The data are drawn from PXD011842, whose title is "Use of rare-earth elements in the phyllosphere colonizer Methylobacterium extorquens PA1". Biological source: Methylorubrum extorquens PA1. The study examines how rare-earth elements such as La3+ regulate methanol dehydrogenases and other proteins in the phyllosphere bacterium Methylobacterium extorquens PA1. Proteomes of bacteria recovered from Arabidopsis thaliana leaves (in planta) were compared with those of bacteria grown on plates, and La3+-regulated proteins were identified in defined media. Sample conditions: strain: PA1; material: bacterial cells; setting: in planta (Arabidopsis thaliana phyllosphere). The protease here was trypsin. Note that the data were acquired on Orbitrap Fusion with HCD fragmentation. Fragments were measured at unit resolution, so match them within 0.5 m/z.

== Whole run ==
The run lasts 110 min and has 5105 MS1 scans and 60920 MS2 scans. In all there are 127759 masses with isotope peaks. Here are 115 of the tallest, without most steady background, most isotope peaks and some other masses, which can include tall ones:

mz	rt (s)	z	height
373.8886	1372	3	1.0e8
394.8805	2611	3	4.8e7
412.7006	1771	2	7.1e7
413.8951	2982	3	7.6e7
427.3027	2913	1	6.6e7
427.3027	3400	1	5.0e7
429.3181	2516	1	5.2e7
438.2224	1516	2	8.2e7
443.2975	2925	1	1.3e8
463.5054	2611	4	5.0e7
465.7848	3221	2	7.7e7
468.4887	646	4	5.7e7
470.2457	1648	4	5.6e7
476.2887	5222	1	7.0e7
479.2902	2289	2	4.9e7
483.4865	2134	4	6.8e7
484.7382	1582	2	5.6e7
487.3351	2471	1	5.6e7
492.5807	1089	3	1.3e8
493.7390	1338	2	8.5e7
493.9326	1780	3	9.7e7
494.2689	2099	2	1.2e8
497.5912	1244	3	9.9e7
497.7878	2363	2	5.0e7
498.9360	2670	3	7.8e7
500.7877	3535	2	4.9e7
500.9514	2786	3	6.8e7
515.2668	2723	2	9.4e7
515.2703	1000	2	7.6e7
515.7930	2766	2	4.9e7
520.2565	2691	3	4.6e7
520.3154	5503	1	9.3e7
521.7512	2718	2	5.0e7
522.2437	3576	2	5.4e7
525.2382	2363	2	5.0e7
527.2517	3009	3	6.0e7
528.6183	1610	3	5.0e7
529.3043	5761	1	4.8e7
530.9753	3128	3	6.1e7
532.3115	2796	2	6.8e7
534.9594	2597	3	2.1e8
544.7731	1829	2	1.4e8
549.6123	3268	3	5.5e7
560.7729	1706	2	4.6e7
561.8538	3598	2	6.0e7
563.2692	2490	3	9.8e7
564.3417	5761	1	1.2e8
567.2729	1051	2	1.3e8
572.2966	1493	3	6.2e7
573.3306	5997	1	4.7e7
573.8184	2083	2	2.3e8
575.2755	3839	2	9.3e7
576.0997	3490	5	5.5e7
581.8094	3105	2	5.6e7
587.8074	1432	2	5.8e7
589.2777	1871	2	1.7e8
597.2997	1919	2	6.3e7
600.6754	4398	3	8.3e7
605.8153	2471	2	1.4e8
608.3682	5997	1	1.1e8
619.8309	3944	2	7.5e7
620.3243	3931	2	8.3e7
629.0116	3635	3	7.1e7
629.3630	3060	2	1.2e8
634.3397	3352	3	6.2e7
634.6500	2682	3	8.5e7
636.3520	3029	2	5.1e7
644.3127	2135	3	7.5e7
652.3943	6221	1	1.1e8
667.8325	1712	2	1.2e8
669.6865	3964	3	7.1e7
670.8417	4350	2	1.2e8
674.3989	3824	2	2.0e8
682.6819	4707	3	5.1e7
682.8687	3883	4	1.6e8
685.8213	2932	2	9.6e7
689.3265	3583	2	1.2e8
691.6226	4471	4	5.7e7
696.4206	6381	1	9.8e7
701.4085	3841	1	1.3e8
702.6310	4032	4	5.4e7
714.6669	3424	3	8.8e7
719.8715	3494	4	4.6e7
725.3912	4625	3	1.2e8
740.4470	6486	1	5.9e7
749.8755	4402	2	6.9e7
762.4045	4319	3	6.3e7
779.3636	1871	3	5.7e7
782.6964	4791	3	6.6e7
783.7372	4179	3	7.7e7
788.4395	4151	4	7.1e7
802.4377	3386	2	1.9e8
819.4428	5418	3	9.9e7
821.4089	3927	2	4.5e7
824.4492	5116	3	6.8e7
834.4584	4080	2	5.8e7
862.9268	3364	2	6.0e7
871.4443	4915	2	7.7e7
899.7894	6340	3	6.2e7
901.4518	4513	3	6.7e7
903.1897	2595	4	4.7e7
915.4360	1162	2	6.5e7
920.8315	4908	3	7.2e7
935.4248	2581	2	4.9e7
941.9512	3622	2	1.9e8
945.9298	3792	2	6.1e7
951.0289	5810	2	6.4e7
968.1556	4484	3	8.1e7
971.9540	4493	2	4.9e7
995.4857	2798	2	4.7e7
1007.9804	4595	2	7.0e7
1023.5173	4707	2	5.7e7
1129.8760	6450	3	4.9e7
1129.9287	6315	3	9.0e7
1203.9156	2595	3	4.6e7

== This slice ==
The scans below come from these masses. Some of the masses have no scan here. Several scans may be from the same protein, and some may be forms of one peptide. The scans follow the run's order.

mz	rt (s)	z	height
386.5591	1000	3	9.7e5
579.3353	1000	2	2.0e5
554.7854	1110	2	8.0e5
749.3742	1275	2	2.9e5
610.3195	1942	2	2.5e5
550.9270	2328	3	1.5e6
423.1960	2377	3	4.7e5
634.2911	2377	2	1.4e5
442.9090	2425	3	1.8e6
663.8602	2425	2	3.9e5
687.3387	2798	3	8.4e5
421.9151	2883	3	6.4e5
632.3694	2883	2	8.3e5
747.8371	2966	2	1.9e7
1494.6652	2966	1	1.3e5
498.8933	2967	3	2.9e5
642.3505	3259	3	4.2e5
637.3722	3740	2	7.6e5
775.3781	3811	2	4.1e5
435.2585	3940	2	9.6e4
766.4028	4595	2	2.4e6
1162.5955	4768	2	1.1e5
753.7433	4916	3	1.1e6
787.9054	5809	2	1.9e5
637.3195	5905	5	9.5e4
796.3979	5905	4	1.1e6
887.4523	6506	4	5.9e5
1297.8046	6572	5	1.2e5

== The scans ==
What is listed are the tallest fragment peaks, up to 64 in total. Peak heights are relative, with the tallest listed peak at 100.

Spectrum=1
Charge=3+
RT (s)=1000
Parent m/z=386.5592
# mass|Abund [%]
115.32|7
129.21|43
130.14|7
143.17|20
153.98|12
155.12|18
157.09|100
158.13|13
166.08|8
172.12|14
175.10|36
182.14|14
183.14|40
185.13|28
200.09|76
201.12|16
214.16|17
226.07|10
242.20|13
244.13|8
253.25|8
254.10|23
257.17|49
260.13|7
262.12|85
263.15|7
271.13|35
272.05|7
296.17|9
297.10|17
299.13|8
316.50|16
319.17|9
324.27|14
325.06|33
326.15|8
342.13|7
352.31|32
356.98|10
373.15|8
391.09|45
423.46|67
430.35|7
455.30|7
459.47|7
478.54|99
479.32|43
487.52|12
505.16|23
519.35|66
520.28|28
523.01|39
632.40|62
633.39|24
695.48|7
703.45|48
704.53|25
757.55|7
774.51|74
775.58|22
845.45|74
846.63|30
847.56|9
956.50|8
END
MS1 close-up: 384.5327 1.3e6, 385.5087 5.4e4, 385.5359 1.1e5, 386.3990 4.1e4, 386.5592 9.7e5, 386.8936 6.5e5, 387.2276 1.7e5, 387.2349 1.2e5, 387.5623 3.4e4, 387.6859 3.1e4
Fragment assignments: {"175.10": "y1 +R", "262.12": "y2 +S", "391.09": "y3 +E", "519.35": "y4 +K", "260.13": "y4^2+", "632.40": "y5 +L", "316.50": "y5^2+", "703.45": "y6 +A", "352.31": "y6^2+", "774.51": "y7 +A", "845.45": "y8 +A", "423.46": "y8^2+", "487.52": "y9^2+ +Q", "523.01": "y10^2+ +A", "185.13": "b2 +LA", "455.30": "b5 +QAA", "244.13": "y2-H2O", "373.15": "y3-H2O", "956.50": "y9-NH3", "296.17": "b3-NH3", "157.09": "a2 or y1-H2O", "520.28": "y4 isotope", "633.39": "y5 isotope", "704.53": "y6 isotope", "775.58": "y7 isotope", "846.63": "y8 isotope"}
Ranked matches:
- LAQAAALKESR	0.99
Protein: Putative periplasmic oxidoreductase thioredoxin domain (TK0001_1895, A0A2N9AMB3, Methylorubrum extorquens)

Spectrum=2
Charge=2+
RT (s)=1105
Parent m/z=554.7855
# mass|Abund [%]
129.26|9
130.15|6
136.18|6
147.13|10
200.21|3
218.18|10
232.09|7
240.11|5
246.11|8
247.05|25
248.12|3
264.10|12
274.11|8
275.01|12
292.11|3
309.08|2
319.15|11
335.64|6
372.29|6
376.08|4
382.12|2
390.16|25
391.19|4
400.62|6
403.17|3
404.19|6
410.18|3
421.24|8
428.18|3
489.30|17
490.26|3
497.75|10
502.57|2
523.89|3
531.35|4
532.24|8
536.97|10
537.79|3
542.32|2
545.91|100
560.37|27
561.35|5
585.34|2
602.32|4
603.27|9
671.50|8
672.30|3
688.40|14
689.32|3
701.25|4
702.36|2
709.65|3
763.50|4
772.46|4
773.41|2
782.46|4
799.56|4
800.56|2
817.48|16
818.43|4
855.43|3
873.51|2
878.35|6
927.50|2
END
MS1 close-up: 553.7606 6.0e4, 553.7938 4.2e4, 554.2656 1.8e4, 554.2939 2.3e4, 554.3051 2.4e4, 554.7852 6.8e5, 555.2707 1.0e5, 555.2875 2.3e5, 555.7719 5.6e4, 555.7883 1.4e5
Fragment assignments: {"147.13": "y1 +K", "218.18": "y2 +A", "319.15": "y3 +T", "390.16": "y4 +A", "489.30": "y5 +V", "560.37": "y6 +A", "688.40": "y7 +Q", "817.48": "y8 +E", "292.11": "b2 +QY", "421.24": "b3 +E", "200.21": "y2-H2O", "372.29": "y4-H2O", "542.32": "y6-H2O", "274.11": "b2-H2O", "275.01": "b2-NH3", "403.17": "b3-H2O", "404.19": "b3-NH3", "531.35": "b4-H2O", "532.24": "b4-NH3", "602.32": "b5-H2O", "603.27": "b5-NH3", "701.25": "b6-H2O", "772.46": "b7-H2O", "873.51": "b8-H2O", "264.10": "a2", "545.91": "precursor-H2O^2+", "136.18": "immonium Y", "391.19": "y4 isotope", "490.26": "y5 isotope", "561.35": "y6 isotope", "689.32": "y7 isotope", "818.43": "y8 isotope"}
Ranked matches:
- QYEQAVATAK	0.99
Protein: PhnA-like protein (KEC54_14140, A0AAX3W9R5, Methylorubrum extorquens)

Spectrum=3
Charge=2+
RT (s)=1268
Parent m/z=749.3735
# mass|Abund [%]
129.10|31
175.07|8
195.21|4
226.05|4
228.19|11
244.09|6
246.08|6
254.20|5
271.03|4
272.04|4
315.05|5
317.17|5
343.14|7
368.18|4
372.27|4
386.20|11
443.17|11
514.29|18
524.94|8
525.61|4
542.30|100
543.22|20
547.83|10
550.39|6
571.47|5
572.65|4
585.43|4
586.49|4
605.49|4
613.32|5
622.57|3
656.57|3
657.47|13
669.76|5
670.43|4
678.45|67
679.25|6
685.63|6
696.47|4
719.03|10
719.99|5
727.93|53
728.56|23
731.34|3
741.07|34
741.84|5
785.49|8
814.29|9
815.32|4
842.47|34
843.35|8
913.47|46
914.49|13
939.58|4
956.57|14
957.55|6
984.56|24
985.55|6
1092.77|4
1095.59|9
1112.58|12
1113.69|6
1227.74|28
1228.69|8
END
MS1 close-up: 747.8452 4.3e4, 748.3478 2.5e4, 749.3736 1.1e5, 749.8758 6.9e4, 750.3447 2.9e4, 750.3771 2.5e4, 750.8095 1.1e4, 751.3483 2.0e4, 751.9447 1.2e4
Fragment assignments: {"175.07": "y1 +R", "246.08": "y2 +A", "317.17": "y3 +A", "542.30": "y5 +PQ", "657.47": "y6 +D", "785.49": "y7 +Q", "842.47": "y8 +G", "913.47": "y9 +A", "984.56": "y10 +A", "1112.58": "y11 +Q", "1227.74": "y12 +D", "678.45": "y13^2+ +K", "386.20": "b3 +[+43.0058]-VKD", "514.29": "b4 +Q", "585.43": "b5 +A", "956.57": "b9", "228.19": "y2-H2O", "1095.59": "y11-NH3", "547.83": "y11-H2O^2+", "254.20": "b2-NH3", "368.18": "b3-H2O", "696.47": "b7-NH3", "939.58": "b9-NH3", "543.22": "y5 isotope", "843.35": "y8 isotope", "914.49": "y9 isotope", "957.55": "b9 isotope", "985.55": "y10 isotope", "1113.69": "y11 isotope", "1228.69": "y12 isotope"}
Ranked matches:
- [+43.0058]-VKDQAAGQDPQAAR	0.85
Protein: PhnA-like protein (KEC54_14140, A0AAX3W9R5, Methylorubrum extorquens)

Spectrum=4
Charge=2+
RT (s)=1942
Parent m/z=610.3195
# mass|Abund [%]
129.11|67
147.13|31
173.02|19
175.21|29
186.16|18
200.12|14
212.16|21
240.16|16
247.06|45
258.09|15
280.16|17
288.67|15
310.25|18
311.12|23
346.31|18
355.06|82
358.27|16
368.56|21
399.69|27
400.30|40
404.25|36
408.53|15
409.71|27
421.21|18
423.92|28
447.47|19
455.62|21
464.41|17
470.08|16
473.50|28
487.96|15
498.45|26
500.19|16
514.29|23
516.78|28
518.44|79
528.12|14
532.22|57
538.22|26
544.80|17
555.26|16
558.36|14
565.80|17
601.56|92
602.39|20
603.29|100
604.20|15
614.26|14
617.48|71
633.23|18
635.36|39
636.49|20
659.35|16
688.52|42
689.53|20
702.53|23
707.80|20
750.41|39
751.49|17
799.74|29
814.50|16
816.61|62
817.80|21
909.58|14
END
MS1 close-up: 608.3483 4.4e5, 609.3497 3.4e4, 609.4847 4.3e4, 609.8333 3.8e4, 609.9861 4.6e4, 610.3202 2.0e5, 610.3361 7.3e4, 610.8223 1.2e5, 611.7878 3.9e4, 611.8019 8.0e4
Fragment assignments: {"147.13": "y1 +K", "346.31": "y3 +AK", "447.47": "y4 +T", "518.44": "y5 +A", "617.48": "y6 +V", "688.52": "y7 +A", "816.61": "y8 +Q", "473.50": "y9^2+ +E", "404.25": "b3 +[-17.0265]-QYE", "532.22": "b4 +Q", "603.29": "b5 +A", "702.53": "b6 +V", "129.11": "y1-H2O", "258.09": "b2-NH3", "514.29": "b4-H2O", "247.06": "a2", "601.56": "precursor-H2O^2+", "604.20": "b5 isotope", "689.53": "y7 isotope", "817.80": "y8 isotope"}
Ranked matches:
- [-17.0265]-QYEQAVATAKK	0.99
Protein: PhnA-like protein (KEC54_14140, A0AAX3W9R5, Methylorubrum extorquens)

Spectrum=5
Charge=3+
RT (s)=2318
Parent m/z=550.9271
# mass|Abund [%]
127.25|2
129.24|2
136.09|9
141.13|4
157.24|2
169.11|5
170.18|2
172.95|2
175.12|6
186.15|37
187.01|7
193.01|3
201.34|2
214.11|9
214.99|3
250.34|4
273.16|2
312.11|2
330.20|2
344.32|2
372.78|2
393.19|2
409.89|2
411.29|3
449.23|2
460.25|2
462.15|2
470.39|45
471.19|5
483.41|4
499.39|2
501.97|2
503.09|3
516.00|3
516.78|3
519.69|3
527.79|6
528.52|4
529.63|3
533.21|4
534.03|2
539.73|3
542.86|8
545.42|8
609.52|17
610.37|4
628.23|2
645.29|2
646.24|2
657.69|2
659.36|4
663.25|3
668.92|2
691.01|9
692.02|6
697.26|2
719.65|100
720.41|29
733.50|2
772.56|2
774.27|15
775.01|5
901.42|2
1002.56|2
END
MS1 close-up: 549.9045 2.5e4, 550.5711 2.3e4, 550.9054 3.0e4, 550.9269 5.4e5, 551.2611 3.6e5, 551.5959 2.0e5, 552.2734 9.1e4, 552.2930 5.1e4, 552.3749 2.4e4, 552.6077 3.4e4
Fragment assignments: {"175.12": "y1 +R", "499.39": "y4 +APR", "470.39": "y8^2+", "527.79": "y9^2+ +D", "609.52": "y10^2+ +Y", "691.01": "y11^2+ +Y", "719.65": "y12^2+ +G", "214.11": "b2 +NV", "411.29": "y3-NH3", "186.15": "a2", "136.09": "immonium Y"}
Ranked matches:
- NVGYYDGGYYAPRR	0.99
Protein: Rhodanese domain-containing protein (KEC54_12210, A0A2N9ASP4, Methylorubrum extorquens)

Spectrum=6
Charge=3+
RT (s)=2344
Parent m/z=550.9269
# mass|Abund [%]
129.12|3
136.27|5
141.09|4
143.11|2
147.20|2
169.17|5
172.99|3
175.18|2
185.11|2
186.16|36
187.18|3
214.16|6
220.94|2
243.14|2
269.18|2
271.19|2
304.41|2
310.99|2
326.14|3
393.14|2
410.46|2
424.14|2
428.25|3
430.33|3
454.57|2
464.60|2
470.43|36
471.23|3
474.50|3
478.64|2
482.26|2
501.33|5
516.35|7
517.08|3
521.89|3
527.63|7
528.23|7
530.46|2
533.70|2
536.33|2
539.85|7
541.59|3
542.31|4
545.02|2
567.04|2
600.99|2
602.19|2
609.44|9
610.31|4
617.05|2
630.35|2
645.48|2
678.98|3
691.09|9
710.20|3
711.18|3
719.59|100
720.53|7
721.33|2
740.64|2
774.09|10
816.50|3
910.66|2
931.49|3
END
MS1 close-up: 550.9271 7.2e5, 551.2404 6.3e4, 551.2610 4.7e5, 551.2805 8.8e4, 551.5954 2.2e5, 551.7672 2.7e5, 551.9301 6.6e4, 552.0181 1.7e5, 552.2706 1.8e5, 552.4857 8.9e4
Same precursor as scan 5 and at about the same time. Shared peaks include scan 5's b2, y1, y8^2+, y10^2+, y11^2+ and y12^2+.
Fragment assignments: {"175.18": "y1 +R", "428.25": "y3 +PR", "470.43": "y8^2+", "609.44": "y10^2+ +YD", "691.09": "y11^2+ +Y", "719.59": "y12^2+ +G", "214.16": "b2 +NV", "186.16": "a2", "243.14": "a3"}
Ranked matches:
- NVGYYDGGYYAPRR	0.99
Protein: Rhodanese domain-containing protein (KEC54_12210, A0A2N9ASP4, Methylorubrum extorquens)

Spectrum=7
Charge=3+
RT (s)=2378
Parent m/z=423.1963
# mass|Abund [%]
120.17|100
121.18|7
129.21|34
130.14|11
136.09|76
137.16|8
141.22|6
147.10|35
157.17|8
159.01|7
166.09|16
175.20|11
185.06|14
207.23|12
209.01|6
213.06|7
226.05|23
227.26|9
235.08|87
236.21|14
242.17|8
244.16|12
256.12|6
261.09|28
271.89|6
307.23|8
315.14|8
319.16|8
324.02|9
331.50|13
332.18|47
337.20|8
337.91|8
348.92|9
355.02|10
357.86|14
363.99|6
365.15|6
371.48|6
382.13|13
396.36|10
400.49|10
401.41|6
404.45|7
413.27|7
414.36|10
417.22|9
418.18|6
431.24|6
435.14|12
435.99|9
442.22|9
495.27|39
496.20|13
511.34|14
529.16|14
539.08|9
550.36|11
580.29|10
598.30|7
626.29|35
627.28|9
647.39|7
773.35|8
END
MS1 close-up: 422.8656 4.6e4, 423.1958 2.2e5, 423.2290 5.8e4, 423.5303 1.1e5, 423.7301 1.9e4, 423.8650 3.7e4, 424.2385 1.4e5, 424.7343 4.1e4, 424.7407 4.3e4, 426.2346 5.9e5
Fragment assignments: {"147.10": "y1 +K", "261.09": "y2 +N", "332.18": "y3 +A", "495.27": "y4 +Y", "235.08": "b2 +PH", "382.13": "b3 +F", "511.34": "b4 +E", "256.12": "b4^2+", "626.29": "b5 +D", "773.35": "b6 +F", "244.16": "y2-NH3", "315.14": "y3-NH3", "417.22": "precursor-H2O^3+", "120.17": "immonium F", "136.09": "immonium Y", "496.20": "y4 isotope", "627.28": "b5 isotope"}
Ranked matches:
- PHFEDFYANK	0.99
Protein: Uncharacterized protein (BK022_15125, A0A1S1P3Z5, Methylorubrum extorquens)

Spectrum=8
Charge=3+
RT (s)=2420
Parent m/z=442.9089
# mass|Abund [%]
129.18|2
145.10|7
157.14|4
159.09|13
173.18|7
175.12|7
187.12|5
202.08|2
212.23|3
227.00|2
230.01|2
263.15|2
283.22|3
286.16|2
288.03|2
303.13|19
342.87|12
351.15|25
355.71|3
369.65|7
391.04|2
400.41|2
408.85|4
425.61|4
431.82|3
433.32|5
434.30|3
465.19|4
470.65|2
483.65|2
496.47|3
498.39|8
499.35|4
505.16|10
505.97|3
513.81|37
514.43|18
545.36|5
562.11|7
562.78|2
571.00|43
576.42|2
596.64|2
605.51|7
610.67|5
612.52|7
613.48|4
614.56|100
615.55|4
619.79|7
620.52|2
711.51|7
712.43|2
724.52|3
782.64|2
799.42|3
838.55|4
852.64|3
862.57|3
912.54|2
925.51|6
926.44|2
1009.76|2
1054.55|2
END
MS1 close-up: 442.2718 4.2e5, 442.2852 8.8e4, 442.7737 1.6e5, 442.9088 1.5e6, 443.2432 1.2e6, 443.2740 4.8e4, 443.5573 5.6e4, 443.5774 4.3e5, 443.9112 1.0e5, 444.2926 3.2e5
Fragment assignments: {"175.12": "y1 +R", "303.13": "y2 +Q", "545.36": "y4 +IE", "351.15": "y5^2+ +R", "408.85": "y6^2+ +D", "513.81": "y8^2+ +PL", "571.00": "y9^2+ +N", "614.56": "y10^2+ +S", "187.12": "b2 +VS", "157.14": "y1-H2O", "283.22": "b3-H2O", "159.09": "a2", "342.87": "y8^3+ or y5-NH3^2+", "505.16": "y8-H2O^2+ or y8-NH3^2+"}
Ranked matches:
- VSNPLDRIEQR	0.99
Protein: PhnA-like protein (KEC54_14140, A0AAX3W9R5, Methylorubrum extorquens)

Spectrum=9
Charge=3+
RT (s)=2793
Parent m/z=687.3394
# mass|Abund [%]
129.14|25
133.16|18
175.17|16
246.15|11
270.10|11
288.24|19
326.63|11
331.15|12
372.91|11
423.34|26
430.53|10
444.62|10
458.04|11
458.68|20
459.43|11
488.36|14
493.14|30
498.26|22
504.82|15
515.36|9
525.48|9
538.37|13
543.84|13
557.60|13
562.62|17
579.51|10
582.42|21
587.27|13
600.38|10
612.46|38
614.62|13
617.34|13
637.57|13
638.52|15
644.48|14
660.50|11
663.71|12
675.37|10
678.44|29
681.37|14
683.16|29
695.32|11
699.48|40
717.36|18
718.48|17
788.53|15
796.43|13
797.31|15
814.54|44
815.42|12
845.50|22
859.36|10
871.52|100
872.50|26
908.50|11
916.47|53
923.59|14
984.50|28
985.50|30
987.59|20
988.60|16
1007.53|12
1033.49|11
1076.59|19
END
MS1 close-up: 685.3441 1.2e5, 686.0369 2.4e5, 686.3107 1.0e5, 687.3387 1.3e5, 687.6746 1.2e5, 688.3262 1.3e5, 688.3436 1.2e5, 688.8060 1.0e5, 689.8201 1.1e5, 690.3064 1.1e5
Fragment assignments: {"175.17": "y1 +R", "498.26": "y4 +PIL", "612.46": "y6 +GG", "699.48": "y7 +S", "814.54": "y8 +D", "871.52": "y9 +G", "493.14": "y10^2+ +L", "488.36": "b4", "660.50": "b6 +TA", "717.36": "b7 +G", "788.53": "b8 +A", "845.50": "b9 +G", "423.34": "b9^2+", "916.47": "b10 +A", "458.68": "b10^2+", "1076.59": "b11 +C[+57.0215]", "538.37": "y5-NH3", "129.14": "a1", "288.24": "y2 or b2", "331.15": "a3 or b6^2+", "815.42": "y8 isotope", "872.50": "y9 isotope"}
Ranked matches:
- RMAETAGAGAC[+57.0215]LGDSGGPILR	0.99
Protein: Putative peptidase (KEC54_08320, A0A1P8QWQ3, Methylorubrum extorquens)

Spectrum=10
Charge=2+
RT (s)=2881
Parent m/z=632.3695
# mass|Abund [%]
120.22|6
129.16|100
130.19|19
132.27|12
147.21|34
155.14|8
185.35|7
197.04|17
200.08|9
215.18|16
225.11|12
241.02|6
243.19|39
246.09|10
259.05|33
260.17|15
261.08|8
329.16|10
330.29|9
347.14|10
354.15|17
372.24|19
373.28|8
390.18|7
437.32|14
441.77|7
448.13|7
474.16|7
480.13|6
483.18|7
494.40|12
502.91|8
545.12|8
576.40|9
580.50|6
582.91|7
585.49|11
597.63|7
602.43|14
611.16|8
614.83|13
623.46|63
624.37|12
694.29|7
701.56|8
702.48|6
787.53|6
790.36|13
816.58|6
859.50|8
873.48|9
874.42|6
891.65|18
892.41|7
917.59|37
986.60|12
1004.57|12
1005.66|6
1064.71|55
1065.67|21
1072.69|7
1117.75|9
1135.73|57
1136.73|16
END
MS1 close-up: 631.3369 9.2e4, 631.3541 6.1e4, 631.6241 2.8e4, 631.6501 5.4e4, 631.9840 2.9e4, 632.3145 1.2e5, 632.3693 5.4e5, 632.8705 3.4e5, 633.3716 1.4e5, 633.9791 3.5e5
Fragment assignments: {"147.21": "y1 +K", "602.43": "y5", "701.56": "y6 +V", "816.58": "y7 +D", "917.59": "y8 +T", "1064.71": "y9 +F", "1135.73": "y10 +A", "200.08": "b2 +KA", "347.14": "b3 +F", "790.36": "b7", "891.65": "b8 +T", "1004.57": "b9 +L", "502.91": "b9^2+", "1117.75": "b10 +I", "129.16": "y1-H2O", "243.19": "y2-NH3", "585.49": "y5-NH3", "329.16": "b3-H2O", "873.48": "b8-H2O", "986.60": "b9-H2O", "623.46": "precursor-H2O^2+", "120.22": "immonium F", "1005.66": "b9 isotope", "1065.67": "y9 isotope", "1136.73": "y10 isotope"}
Ranked matches:
- KAFTDVQTLIK	0.99
Protein: Putative periplasmic oxidoreductase thioredoxin domain (TK0001_1895, A0A2N9AMB3, Methylorubrum extorquens)

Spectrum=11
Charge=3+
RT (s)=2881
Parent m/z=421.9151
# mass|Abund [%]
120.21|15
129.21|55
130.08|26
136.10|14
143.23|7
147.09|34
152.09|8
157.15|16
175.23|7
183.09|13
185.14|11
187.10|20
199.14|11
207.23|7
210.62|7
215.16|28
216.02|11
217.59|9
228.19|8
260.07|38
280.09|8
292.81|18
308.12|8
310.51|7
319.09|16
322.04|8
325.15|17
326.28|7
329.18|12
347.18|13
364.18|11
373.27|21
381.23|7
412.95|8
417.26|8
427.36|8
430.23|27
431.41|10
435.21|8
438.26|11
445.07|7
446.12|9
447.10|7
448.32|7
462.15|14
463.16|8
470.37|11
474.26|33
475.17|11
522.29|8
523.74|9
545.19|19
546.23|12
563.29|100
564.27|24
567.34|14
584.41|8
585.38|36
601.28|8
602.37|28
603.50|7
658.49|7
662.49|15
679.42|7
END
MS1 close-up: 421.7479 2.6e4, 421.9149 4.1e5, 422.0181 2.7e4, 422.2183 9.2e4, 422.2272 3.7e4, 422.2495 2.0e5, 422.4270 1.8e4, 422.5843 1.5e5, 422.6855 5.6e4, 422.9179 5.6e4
Same neutral mass as scan 10, at another charge and at about the same time. The peaks in common include that scan's b3, y1 and y5.
Fragment assignments: {"147.09": "y1 +K", "260.07": "y2 +I", "373.27": "y3 +L", "187.10": "y3^2+", "474.26": "y4 +T", "602.37": "y5 +Q", "347.18": "b3 +KAF", "448.32": "b4 +T", "563.29": "b5 +D", "446.12": "b8^2+ +VQT", "584.41": "y5-H2O", "585.38": "y5-NH3", "183.09": "b2-NH3", "329.18": "b3-H2O", "430.23": "b4-H2O", "120.21": "immonium F", "431.41": "b4-H2O isotope", "475.17": "y4 isotope", "564.27": "b5 isotope", "603.50": "y5 isotope"}
Ranked matches:
- KAFTDVQTLIK	0.99
Protein: Putative periplasmic oxidoreductase thioredoxin domain (TK0001_1895, A0A2N9AMB3, Methylorubrum extorquens)

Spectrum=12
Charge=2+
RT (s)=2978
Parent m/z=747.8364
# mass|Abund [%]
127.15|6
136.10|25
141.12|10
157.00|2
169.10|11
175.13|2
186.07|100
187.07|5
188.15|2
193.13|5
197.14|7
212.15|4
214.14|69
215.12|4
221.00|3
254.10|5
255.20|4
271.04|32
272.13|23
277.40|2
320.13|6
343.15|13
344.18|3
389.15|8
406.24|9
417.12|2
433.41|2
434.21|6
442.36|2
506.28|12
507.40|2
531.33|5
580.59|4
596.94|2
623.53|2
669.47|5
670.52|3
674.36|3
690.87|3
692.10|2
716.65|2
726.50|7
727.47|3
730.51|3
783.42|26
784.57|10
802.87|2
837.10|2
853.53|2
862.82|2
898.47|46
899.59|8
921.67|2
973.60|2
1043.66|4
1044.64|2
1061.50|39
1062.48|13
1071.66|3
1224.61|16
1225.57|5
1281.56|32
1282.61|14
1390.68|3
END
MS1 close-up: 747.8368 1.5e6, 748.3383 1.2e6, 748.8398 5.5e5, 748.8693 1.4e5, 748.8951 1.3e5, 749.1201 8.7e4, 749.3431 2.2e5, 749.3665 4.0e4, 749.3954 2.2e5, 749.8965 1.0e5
Compared with scan 6, this peptide measures about 156.10 Da lighter. Recurring here: that scan's b2 and y1. Moved by the same mass, divided by the ion's charge: scan 6's y10^2+ to 531.33 (y9^2+ here).
Fragment assignments: {"175.13": "y1 +R", "343.15": "y3 +AP", "506.28": "y4 +Y", "669.47": "y5 +Y", "726.50": "y6 +G", "783.42": "y7 +G", "898.47": "y8 +D", "1061.50": "y9 +Y", "531.33": "y9^2+", "1224.61": "y10 +Y", "1281.56": "y11 +G", "690.87": "y12^2+ +V", "214.14": "b2 +NV", "271.04": "b3 +G", "434.21": "b4 +Y", "197.14": "b2-NH3", "254.10": "b3-NH3", "417.12": "b4-NH3", "186.07": "a2", "406.24": "a4", "136.10": "immonium Y", "507.40": "y4 isotope", "727.47": "y6 isotope", "784.57": "y7 isotope", "899.59": "y8 isotope", "1062.48": "y9 isotope", "1225.57": "y10 isotope", "1282.61": "y11 isotope"}
Ranked matches:
- NVGYYDGGYYAPR	0.99
Protein: Rhodanese domain-containing protein (KEC54_12210, A0A2N9ASP4, Methylorubrum extorquens)

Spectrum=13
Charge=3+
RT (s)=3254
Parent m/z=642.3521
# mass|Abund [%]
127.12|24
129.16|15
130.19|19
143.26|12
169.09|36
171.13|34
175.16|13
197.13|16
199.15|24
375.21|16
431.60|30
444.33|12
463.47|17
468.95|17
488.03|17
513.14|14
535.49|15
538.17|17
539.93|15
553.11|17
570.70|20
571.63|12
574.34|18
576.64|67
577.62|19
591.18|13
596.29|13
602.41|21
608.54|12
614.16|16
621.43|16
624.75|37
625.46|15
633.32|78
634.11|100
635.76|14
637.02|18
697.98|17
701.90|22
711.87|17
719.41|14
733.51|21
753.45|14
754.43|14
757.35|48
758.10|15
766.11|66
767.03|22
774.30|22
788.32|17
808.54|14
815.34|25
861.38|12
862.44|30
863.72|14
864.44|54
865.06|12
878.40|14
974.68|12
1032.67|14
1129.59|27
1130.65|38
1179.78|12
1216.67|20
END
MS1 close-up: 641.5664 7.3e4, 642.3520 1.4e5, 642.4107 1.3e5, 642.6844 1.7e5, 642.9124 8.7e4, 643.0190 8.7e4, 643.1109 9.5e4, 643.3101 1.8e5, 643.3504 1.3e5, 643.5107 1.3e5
Fragment assignments: {"175.16": "y1 +R", "574.34": "y5", "774.30": "y7 +AE", "861.38": "y8 +S", "431.60": "y8^2+", "974.68": "y9 +L", "488.03": "y9^2+", "1216.67": "y11 +EI", "701.90": "y13^2+ +GE", "766.11": "y14^2+ +Q", "815.34": "y15^2+ +V", "864.44": "y16^2+ +P", "199.15": "b2 +VV", "171.13": "a2", "576.64": "b11^2+ or y16^3+"}
Ranked matches:
- VVPVQGEEILSAEEAAKR	0.95
Protein: Catalase-related peroxidase (KEC54_13030, A0AAX3WPH9, Methylorubrum extorquens)

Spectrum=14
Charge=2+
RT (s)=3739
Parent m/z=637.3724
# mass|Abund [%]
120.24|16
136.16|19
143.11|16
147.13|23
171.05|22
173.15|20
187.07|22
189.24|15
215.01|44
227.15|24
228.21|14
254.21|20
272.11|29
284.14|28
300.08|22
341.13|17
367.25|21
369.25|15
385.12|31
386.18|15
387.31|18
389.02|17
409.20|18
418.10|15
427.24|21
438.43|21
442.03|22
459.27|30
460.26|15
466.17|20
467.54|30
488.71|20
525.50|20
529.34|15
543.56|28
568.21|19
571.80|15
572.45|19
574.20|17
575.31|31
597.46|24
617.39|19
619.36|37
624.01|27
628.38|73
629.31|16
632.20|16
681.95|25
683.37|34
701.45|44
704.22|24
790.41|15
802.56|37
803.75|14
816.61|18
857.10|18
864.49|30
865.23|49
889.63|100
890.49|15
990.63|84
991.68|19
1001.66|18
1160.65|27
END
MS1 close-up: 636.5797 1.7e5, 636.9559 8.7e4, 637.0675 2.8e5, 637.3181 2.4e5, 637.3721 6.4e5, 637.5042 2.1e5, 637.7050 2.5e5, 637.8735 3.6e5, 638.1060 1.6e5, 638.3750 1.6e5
Fragment assignments: {"147.13": "y1 +K", "459.27": "y5", "572.45": "y6 +I", "701.45": "y7 +E", "802.56": "y8 +T", "889.63": "y9 +S", "990.63": "y10 +T", "1160.65": "y12 +GL", "171.05": "b2 +LG", "284.14": "b3 +L", "385.12": "b4 +T", "367.25": "b4-H2O", "143.11": "a2", "628.38": "precursor-H2O^2+", "803.75": "y8 isotope", "890.49": "y9 isotope", "991.68": "y10 isotope"}
Ranked matches:
- LGLTSTEIAAGLK	0.99
Protein: a variant or close relative of UDP-N-acetylmuramoylalanine--D-glutamate ligase (murD, B7KU71, Methylorubrum extorquens)

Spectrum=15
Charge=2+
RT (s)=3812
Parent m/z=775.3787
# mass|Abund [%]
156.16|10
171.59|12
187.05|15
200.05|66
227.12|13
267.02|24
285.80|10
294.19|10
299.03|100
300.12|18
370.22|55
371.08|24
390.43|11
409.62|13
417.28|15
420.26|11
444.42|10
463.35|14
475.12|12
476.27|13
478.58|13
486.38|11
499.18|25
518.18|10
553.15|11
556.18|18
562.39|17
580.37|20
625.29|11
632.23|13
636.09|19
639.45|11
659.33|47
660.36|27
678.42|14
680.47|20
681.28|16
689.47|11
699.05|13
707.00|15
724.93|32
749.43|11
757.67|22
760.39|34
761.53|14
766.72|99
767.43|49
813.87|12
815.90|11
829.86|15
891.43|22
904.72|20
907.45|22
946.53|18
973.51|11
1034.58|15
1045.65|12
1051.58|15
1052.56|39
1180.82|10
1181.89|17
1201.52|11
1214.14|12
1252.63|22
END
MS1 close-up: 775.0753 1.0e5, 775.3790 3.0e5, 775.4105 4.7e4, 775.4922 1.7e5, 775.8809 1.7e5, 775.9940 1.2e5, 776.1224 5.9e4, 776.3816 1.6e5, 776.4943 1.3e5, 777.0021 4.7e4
Fragment assignments: {"475.12": "y5", "562.39": "y6 +S", "659.33": "y7 +P", "760.39": "y8 +T", "907.45": "y9 +F", "1051.58": "y11 +GS", "200.05": "b2 +[+43.0058]-GV", "299.03": "b3 +V", "370.22": "b4 +A", "499.18": "b5 +E", "556.18": "b6 +G", "891.43": "b9 +SFT", "625.29": "b7-H2O", "766.72": "precursor-H2O^2+", "660.36": "y7 isotope", "761.53": "y8 isotope"}
Ranked matches:
- [+43.0058]-GVVAEGSFTPSADAAK	0.90
Protein: Catalase-related peroxidase (KEC54_13030, A0AAX3WPH9, Methylorubrum extorquens)

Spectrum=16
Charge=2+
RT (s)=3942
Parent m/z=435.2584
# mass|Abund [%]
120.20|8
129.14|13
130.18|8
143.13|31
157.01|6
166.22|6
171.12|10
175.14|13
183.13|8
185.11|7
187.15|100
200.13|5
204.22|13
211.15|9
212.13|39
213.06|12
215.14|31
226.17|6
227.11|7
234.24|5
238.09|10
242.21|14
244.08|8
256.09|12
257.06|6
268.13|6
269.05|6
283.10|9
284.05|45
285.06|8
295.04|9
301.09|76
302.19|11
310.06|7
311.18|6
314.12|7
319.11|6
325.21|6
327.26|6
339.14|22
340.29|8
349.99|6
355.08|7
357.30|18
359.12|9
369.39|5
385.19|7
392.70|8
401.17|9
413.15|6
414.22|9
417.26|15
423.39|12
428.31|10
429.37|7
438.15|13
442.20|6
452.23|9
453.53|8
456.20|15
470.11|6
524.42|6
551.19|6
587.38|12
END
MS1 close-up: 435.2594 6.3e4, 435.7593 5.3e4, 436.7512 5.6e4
Fragment assignments: {"204.22": "y2 +NA", "301.09": "y3 +P", "414.22": "y4 +L", "215.14": "b2 +TL", "314.12": "b3 +V", "385.19": "b4 +A", "456.20": "b5 +A", "283.10": "y3-H2O", "187.15": "a2"}
Ranked matches:
- TLVAALPNA	0.80
Protein: UDP-N-acetylmuramoylalanine--D-glutamate ligase (murD, B7KU71, Methylorubrum extorquens), if the peptide is right

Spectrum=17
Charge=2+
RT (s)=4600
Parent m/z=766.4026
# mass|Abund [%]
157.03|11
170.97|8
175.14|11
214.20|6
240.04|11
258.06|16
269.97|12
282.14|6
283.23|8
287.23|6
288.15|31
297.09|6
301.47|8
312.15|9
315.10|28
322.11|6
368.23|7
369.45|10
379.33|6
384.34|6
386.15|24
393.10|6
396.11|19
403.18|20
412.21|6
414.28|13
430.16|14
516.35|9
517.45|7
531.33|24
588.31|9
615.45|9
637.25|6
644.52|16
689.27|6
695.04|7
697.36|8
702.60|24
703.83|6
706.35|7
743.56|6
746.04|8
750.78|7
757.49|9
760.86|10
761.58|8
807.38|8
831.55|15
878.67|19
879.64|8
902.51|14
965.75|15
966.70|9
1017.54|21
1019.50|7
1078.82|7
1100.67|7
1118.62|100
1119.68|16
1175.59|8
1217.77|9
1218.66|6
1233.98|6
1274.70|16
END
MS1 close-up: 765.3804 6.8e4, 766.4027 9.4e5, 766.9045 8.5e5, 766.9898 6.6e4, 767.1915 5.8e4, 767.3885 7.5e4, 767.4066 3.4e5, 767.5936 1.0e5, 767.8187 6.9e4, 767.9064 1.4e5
Fragment assignments: {"175.14": "y1 +R", "288.15": "y2 +L", "403.18": "y3 +D", "516.35": "y4 +L", "615.45": "y5 +V", "702.60": "y6 +S", "831.55": "y7 +E", "902.51": "y8 +A", "1017.54": "y9 +D", "1118.62": "y10 +T", "1217.77": "y11 +V", "1274.70": "y12 +G", "258.06": "b3 +GSL", "315.10": "b4 +G", "414.28": "b5 +V", "157.03": "y1-H2O", "1100.67": "y10-H2O", "240.04": "b3-H2O", "297.09": "b4-H2O", "396.11": "b5-H2O", "287.23": "a4", "386.15": "y3-NH3 or a5", "757.49": "precursor-H2O^2+", "1119.68": "y10 isotope", "1218.66": "y11 isotope"}
Ranked matches:
- GSLGVTDAESVLDLR	0.99
Protein: Uncharacterized protein (BK022_15125, A0A1S1P3Z5, Methylorubrum extorquens)

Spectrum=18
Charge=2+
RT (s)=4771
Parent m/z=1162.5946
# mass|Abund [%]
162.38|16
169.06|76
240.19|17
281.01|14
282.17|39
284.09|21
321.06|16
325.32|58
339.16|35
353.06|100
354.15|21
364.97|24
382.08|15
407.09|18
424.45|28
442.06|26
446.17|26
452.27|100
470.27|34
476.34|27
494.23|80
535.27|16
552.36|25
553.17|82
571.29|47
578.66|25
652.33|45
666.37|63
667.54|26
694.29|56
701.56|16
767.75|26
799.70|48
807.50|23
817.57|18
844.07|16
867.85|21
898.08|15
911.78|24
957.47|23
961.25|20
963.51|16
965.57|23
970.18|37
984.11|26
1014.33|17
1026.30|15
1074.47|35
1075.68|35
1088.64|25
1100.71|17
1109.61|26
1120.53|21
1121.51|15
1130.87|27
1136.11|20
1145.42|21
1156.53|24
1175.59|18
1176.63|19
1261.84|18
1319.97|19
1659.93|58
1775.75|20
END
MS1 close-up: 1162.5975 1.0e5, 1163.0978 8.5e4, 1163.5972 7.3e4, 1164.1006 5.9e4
Fragment assignments: {"446.17": "y4", "1074.47": "y10", "1175.59": "y11 +T", "169.06": "b2 +AP", "240.19": "b3 +A", "353.06": "b4 +I", "452.27": "b5 +V", "666.37": "b7 +VD", "965.57": "a10", "354.15": "b4 isotope", "667.54": "b7 isotope"}
Ranked matches:
- APAIVVDPETGVTPGMVDESALR	0.90
Protein: Tetratricopeptide repeat protein (KEC54_07860, A0AAX3WIP4, Methylorubrum extorquens)

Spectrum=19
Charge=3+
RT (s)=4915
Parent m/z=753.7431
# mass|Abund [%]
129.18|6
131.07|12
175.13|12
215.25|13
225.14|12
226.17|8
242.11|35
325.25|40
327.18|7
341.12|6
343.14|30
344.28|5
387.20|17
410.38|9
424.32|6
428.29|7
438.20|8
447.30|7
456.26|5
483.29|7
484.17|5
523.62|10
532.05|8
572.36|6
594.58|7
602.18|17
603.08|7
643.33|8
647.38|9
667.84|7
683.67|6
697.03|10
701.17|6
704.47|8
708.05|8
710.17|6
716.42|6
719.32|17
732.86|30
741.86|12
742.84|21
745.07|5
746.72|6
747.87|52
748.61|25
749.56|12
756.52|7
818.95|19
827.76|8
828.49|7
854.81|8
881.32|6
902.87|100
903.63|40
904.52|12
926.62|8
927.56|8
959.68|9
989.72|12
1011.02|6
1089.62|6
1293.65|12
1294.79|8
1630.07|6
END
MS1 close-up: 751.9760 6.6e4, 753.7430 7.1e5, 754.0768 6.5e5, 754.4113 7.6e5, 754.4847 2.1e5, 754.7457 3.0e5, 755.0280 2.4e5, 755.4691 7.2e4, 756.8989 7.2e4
Fragment assignments: {"175.13": "y1 +R", "387.20": "y3 +PD", "572.36": "y5 +GK", "643.33": "y6 +A", "756.52": "y7 +L", "926.62": "y9 +VA", "1089.62": "y10 +Y", "1293.65": "y12 +GF", "647.38": "y12^2+", "732.86": "y14^2+ +GL", "902.87": "y18^2+", "602.18": "y18^3+", "242.11": "b2 +LQ", "343.14": "b3 +T", "456.26": "b4 +L", "225.14": "b2-NH3", "325.25": "b3-H2O", "438.20": "b4-H2O", "708.05": "b14-H2O^2+", "428.29": "a4", "747.87": "precursor-H2O^3+", "1294.79": "y12 isotope"}
Ranked matches:
- LQTLPAGDGLGFYVALAGKPDR	0.99
Protein: Uncharacterized protein (BK022_15125, A0A1S1P3Z5, Methylorubrum extorquens)

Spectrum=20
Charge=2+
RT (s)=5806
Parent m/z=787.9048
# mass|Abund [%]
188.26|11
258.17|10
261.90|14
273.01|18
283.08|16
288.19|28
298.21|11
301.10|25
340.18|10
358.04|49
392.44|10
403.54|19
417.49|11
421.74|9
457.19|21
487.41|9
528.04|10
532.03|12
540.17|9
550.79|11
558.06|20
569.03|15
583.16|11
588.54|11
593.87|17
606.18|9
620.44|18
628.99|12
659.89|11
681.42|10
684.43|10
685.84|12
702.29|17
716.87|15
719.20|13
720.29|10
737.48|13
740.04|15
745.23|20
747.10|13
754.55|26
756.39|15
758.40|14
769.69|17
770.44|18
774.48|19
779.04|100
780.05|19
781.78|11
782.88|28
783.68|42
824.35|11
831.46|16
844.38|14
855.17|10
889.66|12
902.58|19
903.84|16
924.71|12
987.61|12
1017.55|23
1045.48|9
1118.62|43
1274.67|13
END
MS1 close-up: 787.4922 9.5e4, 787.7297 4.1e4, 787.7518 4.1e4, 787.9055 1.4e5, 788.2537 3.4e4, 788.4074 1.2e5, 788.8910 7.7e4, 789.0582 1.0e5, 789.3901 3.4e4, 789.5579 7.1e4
Compared with scan 17, the neutral mass is about 43.00 Da heavier. The peaks in common include scan 17's y2, y6, y7, y8, y9, y10 and y12. Shifted by that mass: scan 17's b3 to 301.10, b4 to 358.04, b5 to 457.19.
Fragment assignments: {"288.19": "y2 +LR", "702.29": "y6", "831.46": "y7 +E", "902.58": "y8 +A", "1017.55": "y9 +D", "1118.62": "y10 +T", "1274.67": "y12 +GV", "188.26": "b2 +[+43.0058]-GS", "301.10": "b3 +L", "358.04": "b4 +G", "457.19": "b5 +V", "684.43": "y6-H2O", "283.08": "b3-H2O", "340.18": "b4-H2O", "540.17": "b6-H2O", "273.01": "a3", "779.04": "precursor-H2O^2+"}
Ranked matches:
- [+43.0058]-GSLGVTDAESVLDLR	0.85
Protein: Uncharacterized protein (BK022_15125, A0A1S1P3Z5, Methylorubrum extorquens)

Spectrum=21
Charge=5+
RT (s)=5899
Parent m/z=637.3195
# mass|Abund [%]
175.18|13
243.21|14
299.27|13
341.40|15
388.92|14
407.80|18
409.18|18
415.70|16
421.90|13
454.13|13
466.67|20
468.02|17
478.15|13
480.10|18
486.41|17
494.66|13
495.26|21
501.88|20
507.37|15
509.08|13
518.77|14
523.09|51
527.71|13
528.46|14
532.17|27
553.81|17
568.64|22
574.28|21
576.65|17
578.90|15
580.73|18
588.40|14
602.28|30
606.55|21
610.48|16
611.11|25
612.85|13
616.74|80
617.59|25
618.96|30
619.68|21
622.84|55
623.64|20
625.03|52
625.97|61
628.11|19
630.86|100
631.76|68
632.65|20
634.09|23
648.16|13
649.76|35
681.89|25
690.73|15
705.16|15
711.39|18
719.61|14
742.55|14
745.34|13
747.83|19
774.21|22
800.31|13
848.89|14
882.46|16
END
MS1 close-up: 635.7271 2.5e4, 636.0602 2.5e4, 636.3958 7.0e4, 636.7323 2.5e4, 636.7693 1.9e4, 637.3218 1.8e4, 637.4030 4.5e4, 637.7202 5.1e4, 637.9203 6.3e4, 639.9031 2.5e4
Fragment assignments: {"882.46": "y7", "243.21": "b2 +IE", "745.34": "b7 or b14^2+"}
Ranked matches:
- IESTQGEIC[+57.0215]SGTLIAQDIVLTAAHC[+57.0215]VMHK	0.90
Protein: Putative peptidase (KEC54_08320, A0A1P8QWQ3, Methylorubrum extorquens)

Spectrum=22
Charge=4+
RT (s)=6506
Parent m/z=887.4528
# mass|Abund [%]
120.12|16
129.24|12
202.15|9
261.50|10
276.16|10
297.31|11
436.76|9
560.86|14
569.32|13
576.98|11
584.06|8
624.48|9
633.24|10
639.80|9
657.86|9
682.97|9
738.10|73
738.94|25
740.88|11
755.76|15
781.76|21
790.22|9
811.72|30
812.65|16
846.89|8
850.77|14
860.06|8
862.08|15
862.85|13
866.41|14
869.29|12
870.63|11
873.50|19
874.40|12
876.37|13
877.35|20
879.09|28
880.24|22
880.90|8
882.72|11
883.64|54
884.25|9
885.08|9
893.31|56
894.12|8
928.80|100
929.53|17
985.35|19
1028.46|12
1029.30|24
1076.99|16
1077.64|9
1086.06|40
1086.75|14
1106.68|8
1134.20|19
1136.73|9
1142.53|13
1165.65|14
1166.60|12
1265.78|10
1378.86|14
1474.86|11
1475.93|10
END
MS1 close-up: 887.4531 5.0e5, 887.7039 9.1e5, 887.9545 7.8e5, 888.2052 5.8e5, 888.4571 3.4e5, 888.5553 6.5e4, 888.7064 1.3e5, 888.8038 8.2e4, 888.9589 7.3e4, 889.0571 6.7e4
Fragment assignments: {"1106.68": "y9", "639.80": "y11^2+ +AT", "1474.86": "y13 +PV", "738.10": "y13^2+", "811.72": "y14^2+ +F", "893.31": "y15^2+ +Y", "928.80": "y16^2+ +A", "985.35": "y17^2+ +L", "1142.53": "y20^2+ +LNS", "866.41": "y23^3+ +DVV", "276.16": "b2 +FK", "1165.65": "b11", "790.22": "b15^2+", "846.89": "b16^2+ +L", "1378.86": "b26^2+", "120.12": "immonium F", "1166.60": "b11 isotope", "1475.93": "y13 isotope"}
Ranked matches:
- FKLGDGSDMDVVLNSLAYFPVATGEEFRDLLK	0.99
Protein: Catalase-related peroxidase (KEC54_13030, A0AAX3WPH9, Methylorubrum extorquens)

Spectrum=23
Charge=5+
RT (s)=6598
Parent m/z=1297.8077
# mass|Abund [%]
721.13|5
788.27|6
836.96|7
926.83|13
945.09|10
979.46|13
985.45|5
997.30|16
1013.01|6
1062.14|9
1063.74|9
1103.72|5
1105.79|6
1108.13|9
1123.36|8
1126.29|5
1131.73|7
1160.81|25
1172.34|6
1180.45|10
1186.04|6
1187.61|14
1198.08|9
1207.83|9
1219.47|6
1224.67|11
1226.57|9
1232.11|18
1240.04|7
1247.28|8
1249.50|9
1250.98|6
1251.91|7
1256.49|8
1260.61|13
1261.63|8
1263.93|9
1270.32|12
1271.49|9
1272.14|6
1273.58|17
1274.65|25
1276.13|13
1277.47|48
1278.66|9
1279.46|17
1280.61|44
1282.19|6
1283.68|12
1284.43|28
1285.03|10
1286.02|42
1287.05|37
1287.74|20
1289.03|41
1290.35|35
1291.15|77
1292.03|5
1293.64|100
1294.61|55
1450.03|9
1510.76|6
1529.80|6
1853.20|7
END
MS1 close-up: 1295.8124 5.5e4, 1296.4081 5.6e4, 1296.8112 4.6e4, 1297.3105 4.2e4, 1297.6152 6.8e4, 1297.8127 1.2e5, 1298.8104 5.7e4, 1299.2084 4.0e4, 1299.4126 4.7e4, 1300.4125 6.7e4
Fragment assignments: no assignments
Ranked matches: unknown

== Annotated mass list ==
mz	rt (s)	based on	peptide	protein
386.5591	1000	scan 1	LAQAAALKESR	Putative periplasmic oxidoreductase thioredoxin domain (A0A2N9AMB3)
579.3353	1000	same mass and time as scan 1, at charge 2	LAQAAALKESR	Putative periplasmic oxidoreductase thioredoxin domain (A0A2N9AMB3)
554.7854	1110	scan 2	QYEQAVATAK	PhnA-like protein (A0AAX3W9R5)
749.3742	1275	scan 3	[+43.0058]-VKDQAAGQDPQAAR	PhnA-like protein (A0AAX3W9R5)
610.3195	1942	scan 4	[-17.0265]-QYEQAVATAKK	PhnA-like protein (A0AAX3W9R5)
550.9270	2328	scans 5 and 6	NVGYYDGGYYAPRR	Rhodanese domain-containing protein (A0A2N9ASP4)
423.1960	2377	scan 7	PHFEDFYANK	Uncharacterized protein (A0A1S1P3Z5)
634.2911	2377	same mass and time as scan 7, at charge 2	PHFEDFYANK	Uncharacterized protein (A0A1S1P3Z5)
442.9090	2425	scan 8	VSNPLDRIEQR	PhnA-like protein (A0AAX3W9R5)
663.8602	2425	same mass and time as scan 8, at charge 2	VSNPLDRIEQR	PhnA-like protein (A0AAX3W9R5)
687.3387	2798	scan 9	RMAETAGAGAC[+57.0215]LGDSGGPILR	Putative peptidase (A0A1P8QWQ3)
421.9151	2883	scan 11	KAFTDVQTLIK	Putative periplasmic oxidoreductase thioredoxin domain (A0A2N9AMB3)
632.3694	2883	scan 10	KAFTDVQTLIK	Putative periplasmic oxidoreductase thioredoxin domain (A0A2N9AMB3)
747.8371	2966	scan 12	NVGYYDGGYYAPR	Rhodanese domain-containing protein (A0A2N9ASP4)
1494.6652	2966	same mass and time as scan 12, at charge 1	NVGYYDGGYYAPR	Rhodanese domain-containing protein (A0A2N9ASP4)
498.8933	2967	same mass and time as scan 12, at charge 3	NVGYYDGGYYAPR	Rhodanese domain-containing protein (A0A2N9ASP4)
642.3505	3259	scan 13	VVPVQGEEILSAEEAAKR	Catalase-related peroxidase (A0AAX3WPH9)
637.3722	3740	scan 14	LGLTSTEIAAGLK	a variant or close relative of murD
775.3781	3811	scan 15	[+43.0058]-GVVAEGSFTPSADAAK	Catalase-related peroxidase (A0AAX3WPH9)
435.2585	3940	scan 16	TLVAALPNA (uncertain)	murD, if the peptide is right
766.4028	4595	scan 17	GSLGVTDAESVLDLR	Uncharacterized protein (A0A1S1P3Z5)
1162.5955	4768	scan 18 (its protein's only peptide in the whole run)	APAIVVDPETGVTPGMVDESALR	Tetratricopeptide repeat protein (A0AAX3WIP4) (rests on one peptide)
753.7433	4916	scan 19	LQTLPAGDGLGFYVALAGKPDR	Uncharacterized protein (A0A1S1P3Z5)
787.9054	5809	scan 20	[+43.0058]-GSLGVTDAESVLDLR	Uncharacterized protein (A0A1S1P3Z5)
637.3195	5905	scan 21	IESTQGEIC[+57.0215]SGTLIAQDIVLTAAHC[+57.0215]VMHK	Putative peptidase (A0A1P8QWQ3)
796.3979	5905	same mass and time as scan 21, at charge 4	IESTQGEIC[+57.0215]SGTLIAQDIVLTAAHC[+57.0215]VMHK	Putative peptidase (A0A1P8QWQ3)
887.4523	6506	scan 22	FKLGDGSDMDVVLNSLAYFPVATGEEFRDLLK	Catalase-related peroxidase (A0AAX3WPH9)
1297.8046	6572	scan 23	unassigned	-

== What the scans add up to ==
- Scans 1, 10 and 11: 2 peptides of Putative periplasmic oxidoreductase thioredoxin domain (TK0001_1895, A0A2N9AMB3, Methylorubrum extorquens). These scans cover residues 78-88 and 122-132 of its 265 residues.
- Scans 2, 3, 4 and 8: 4 peptides of PhnA-like protein (KEC54_14140, A0AAX3W9R5, Methylorubrum extorquens). These scans cover residues 170-194 and 244-254 of its 303 residues.
- Scans 5, 6 and 12: 2 peptides of Rhodanese domain-containing protein (KEC54_12210, A0A2N9ASP4, Methylorubrum extorquens). These scans cover residues 98-111 of its 129 residues.
- Scans 7, 17, 19 and 20: 3 peptides of Uncharacterized protein (BK022_15125, A0A1S1P3Z5, Methylorubrum extorquens). These scans cover residues 2-11, 14-28 and 89-110 of its 113 residues.
- Scans 9 and 21: 2 peptides of Putative peptidase (KEC54_08320, A0A1P8QWQ3, Methylorubrum extorquens). These scans cover residues 44-72 and 187-207 of its 282 residues.
- Scans 13, 15 and 22: 3 peptides of Catalase-related peroxidase (KEC54_13030, A0AAX3WPH9, Methylorubrum extorquens). These scans cover residues 56-71, 114-145 and 210-227 of its 330 residues.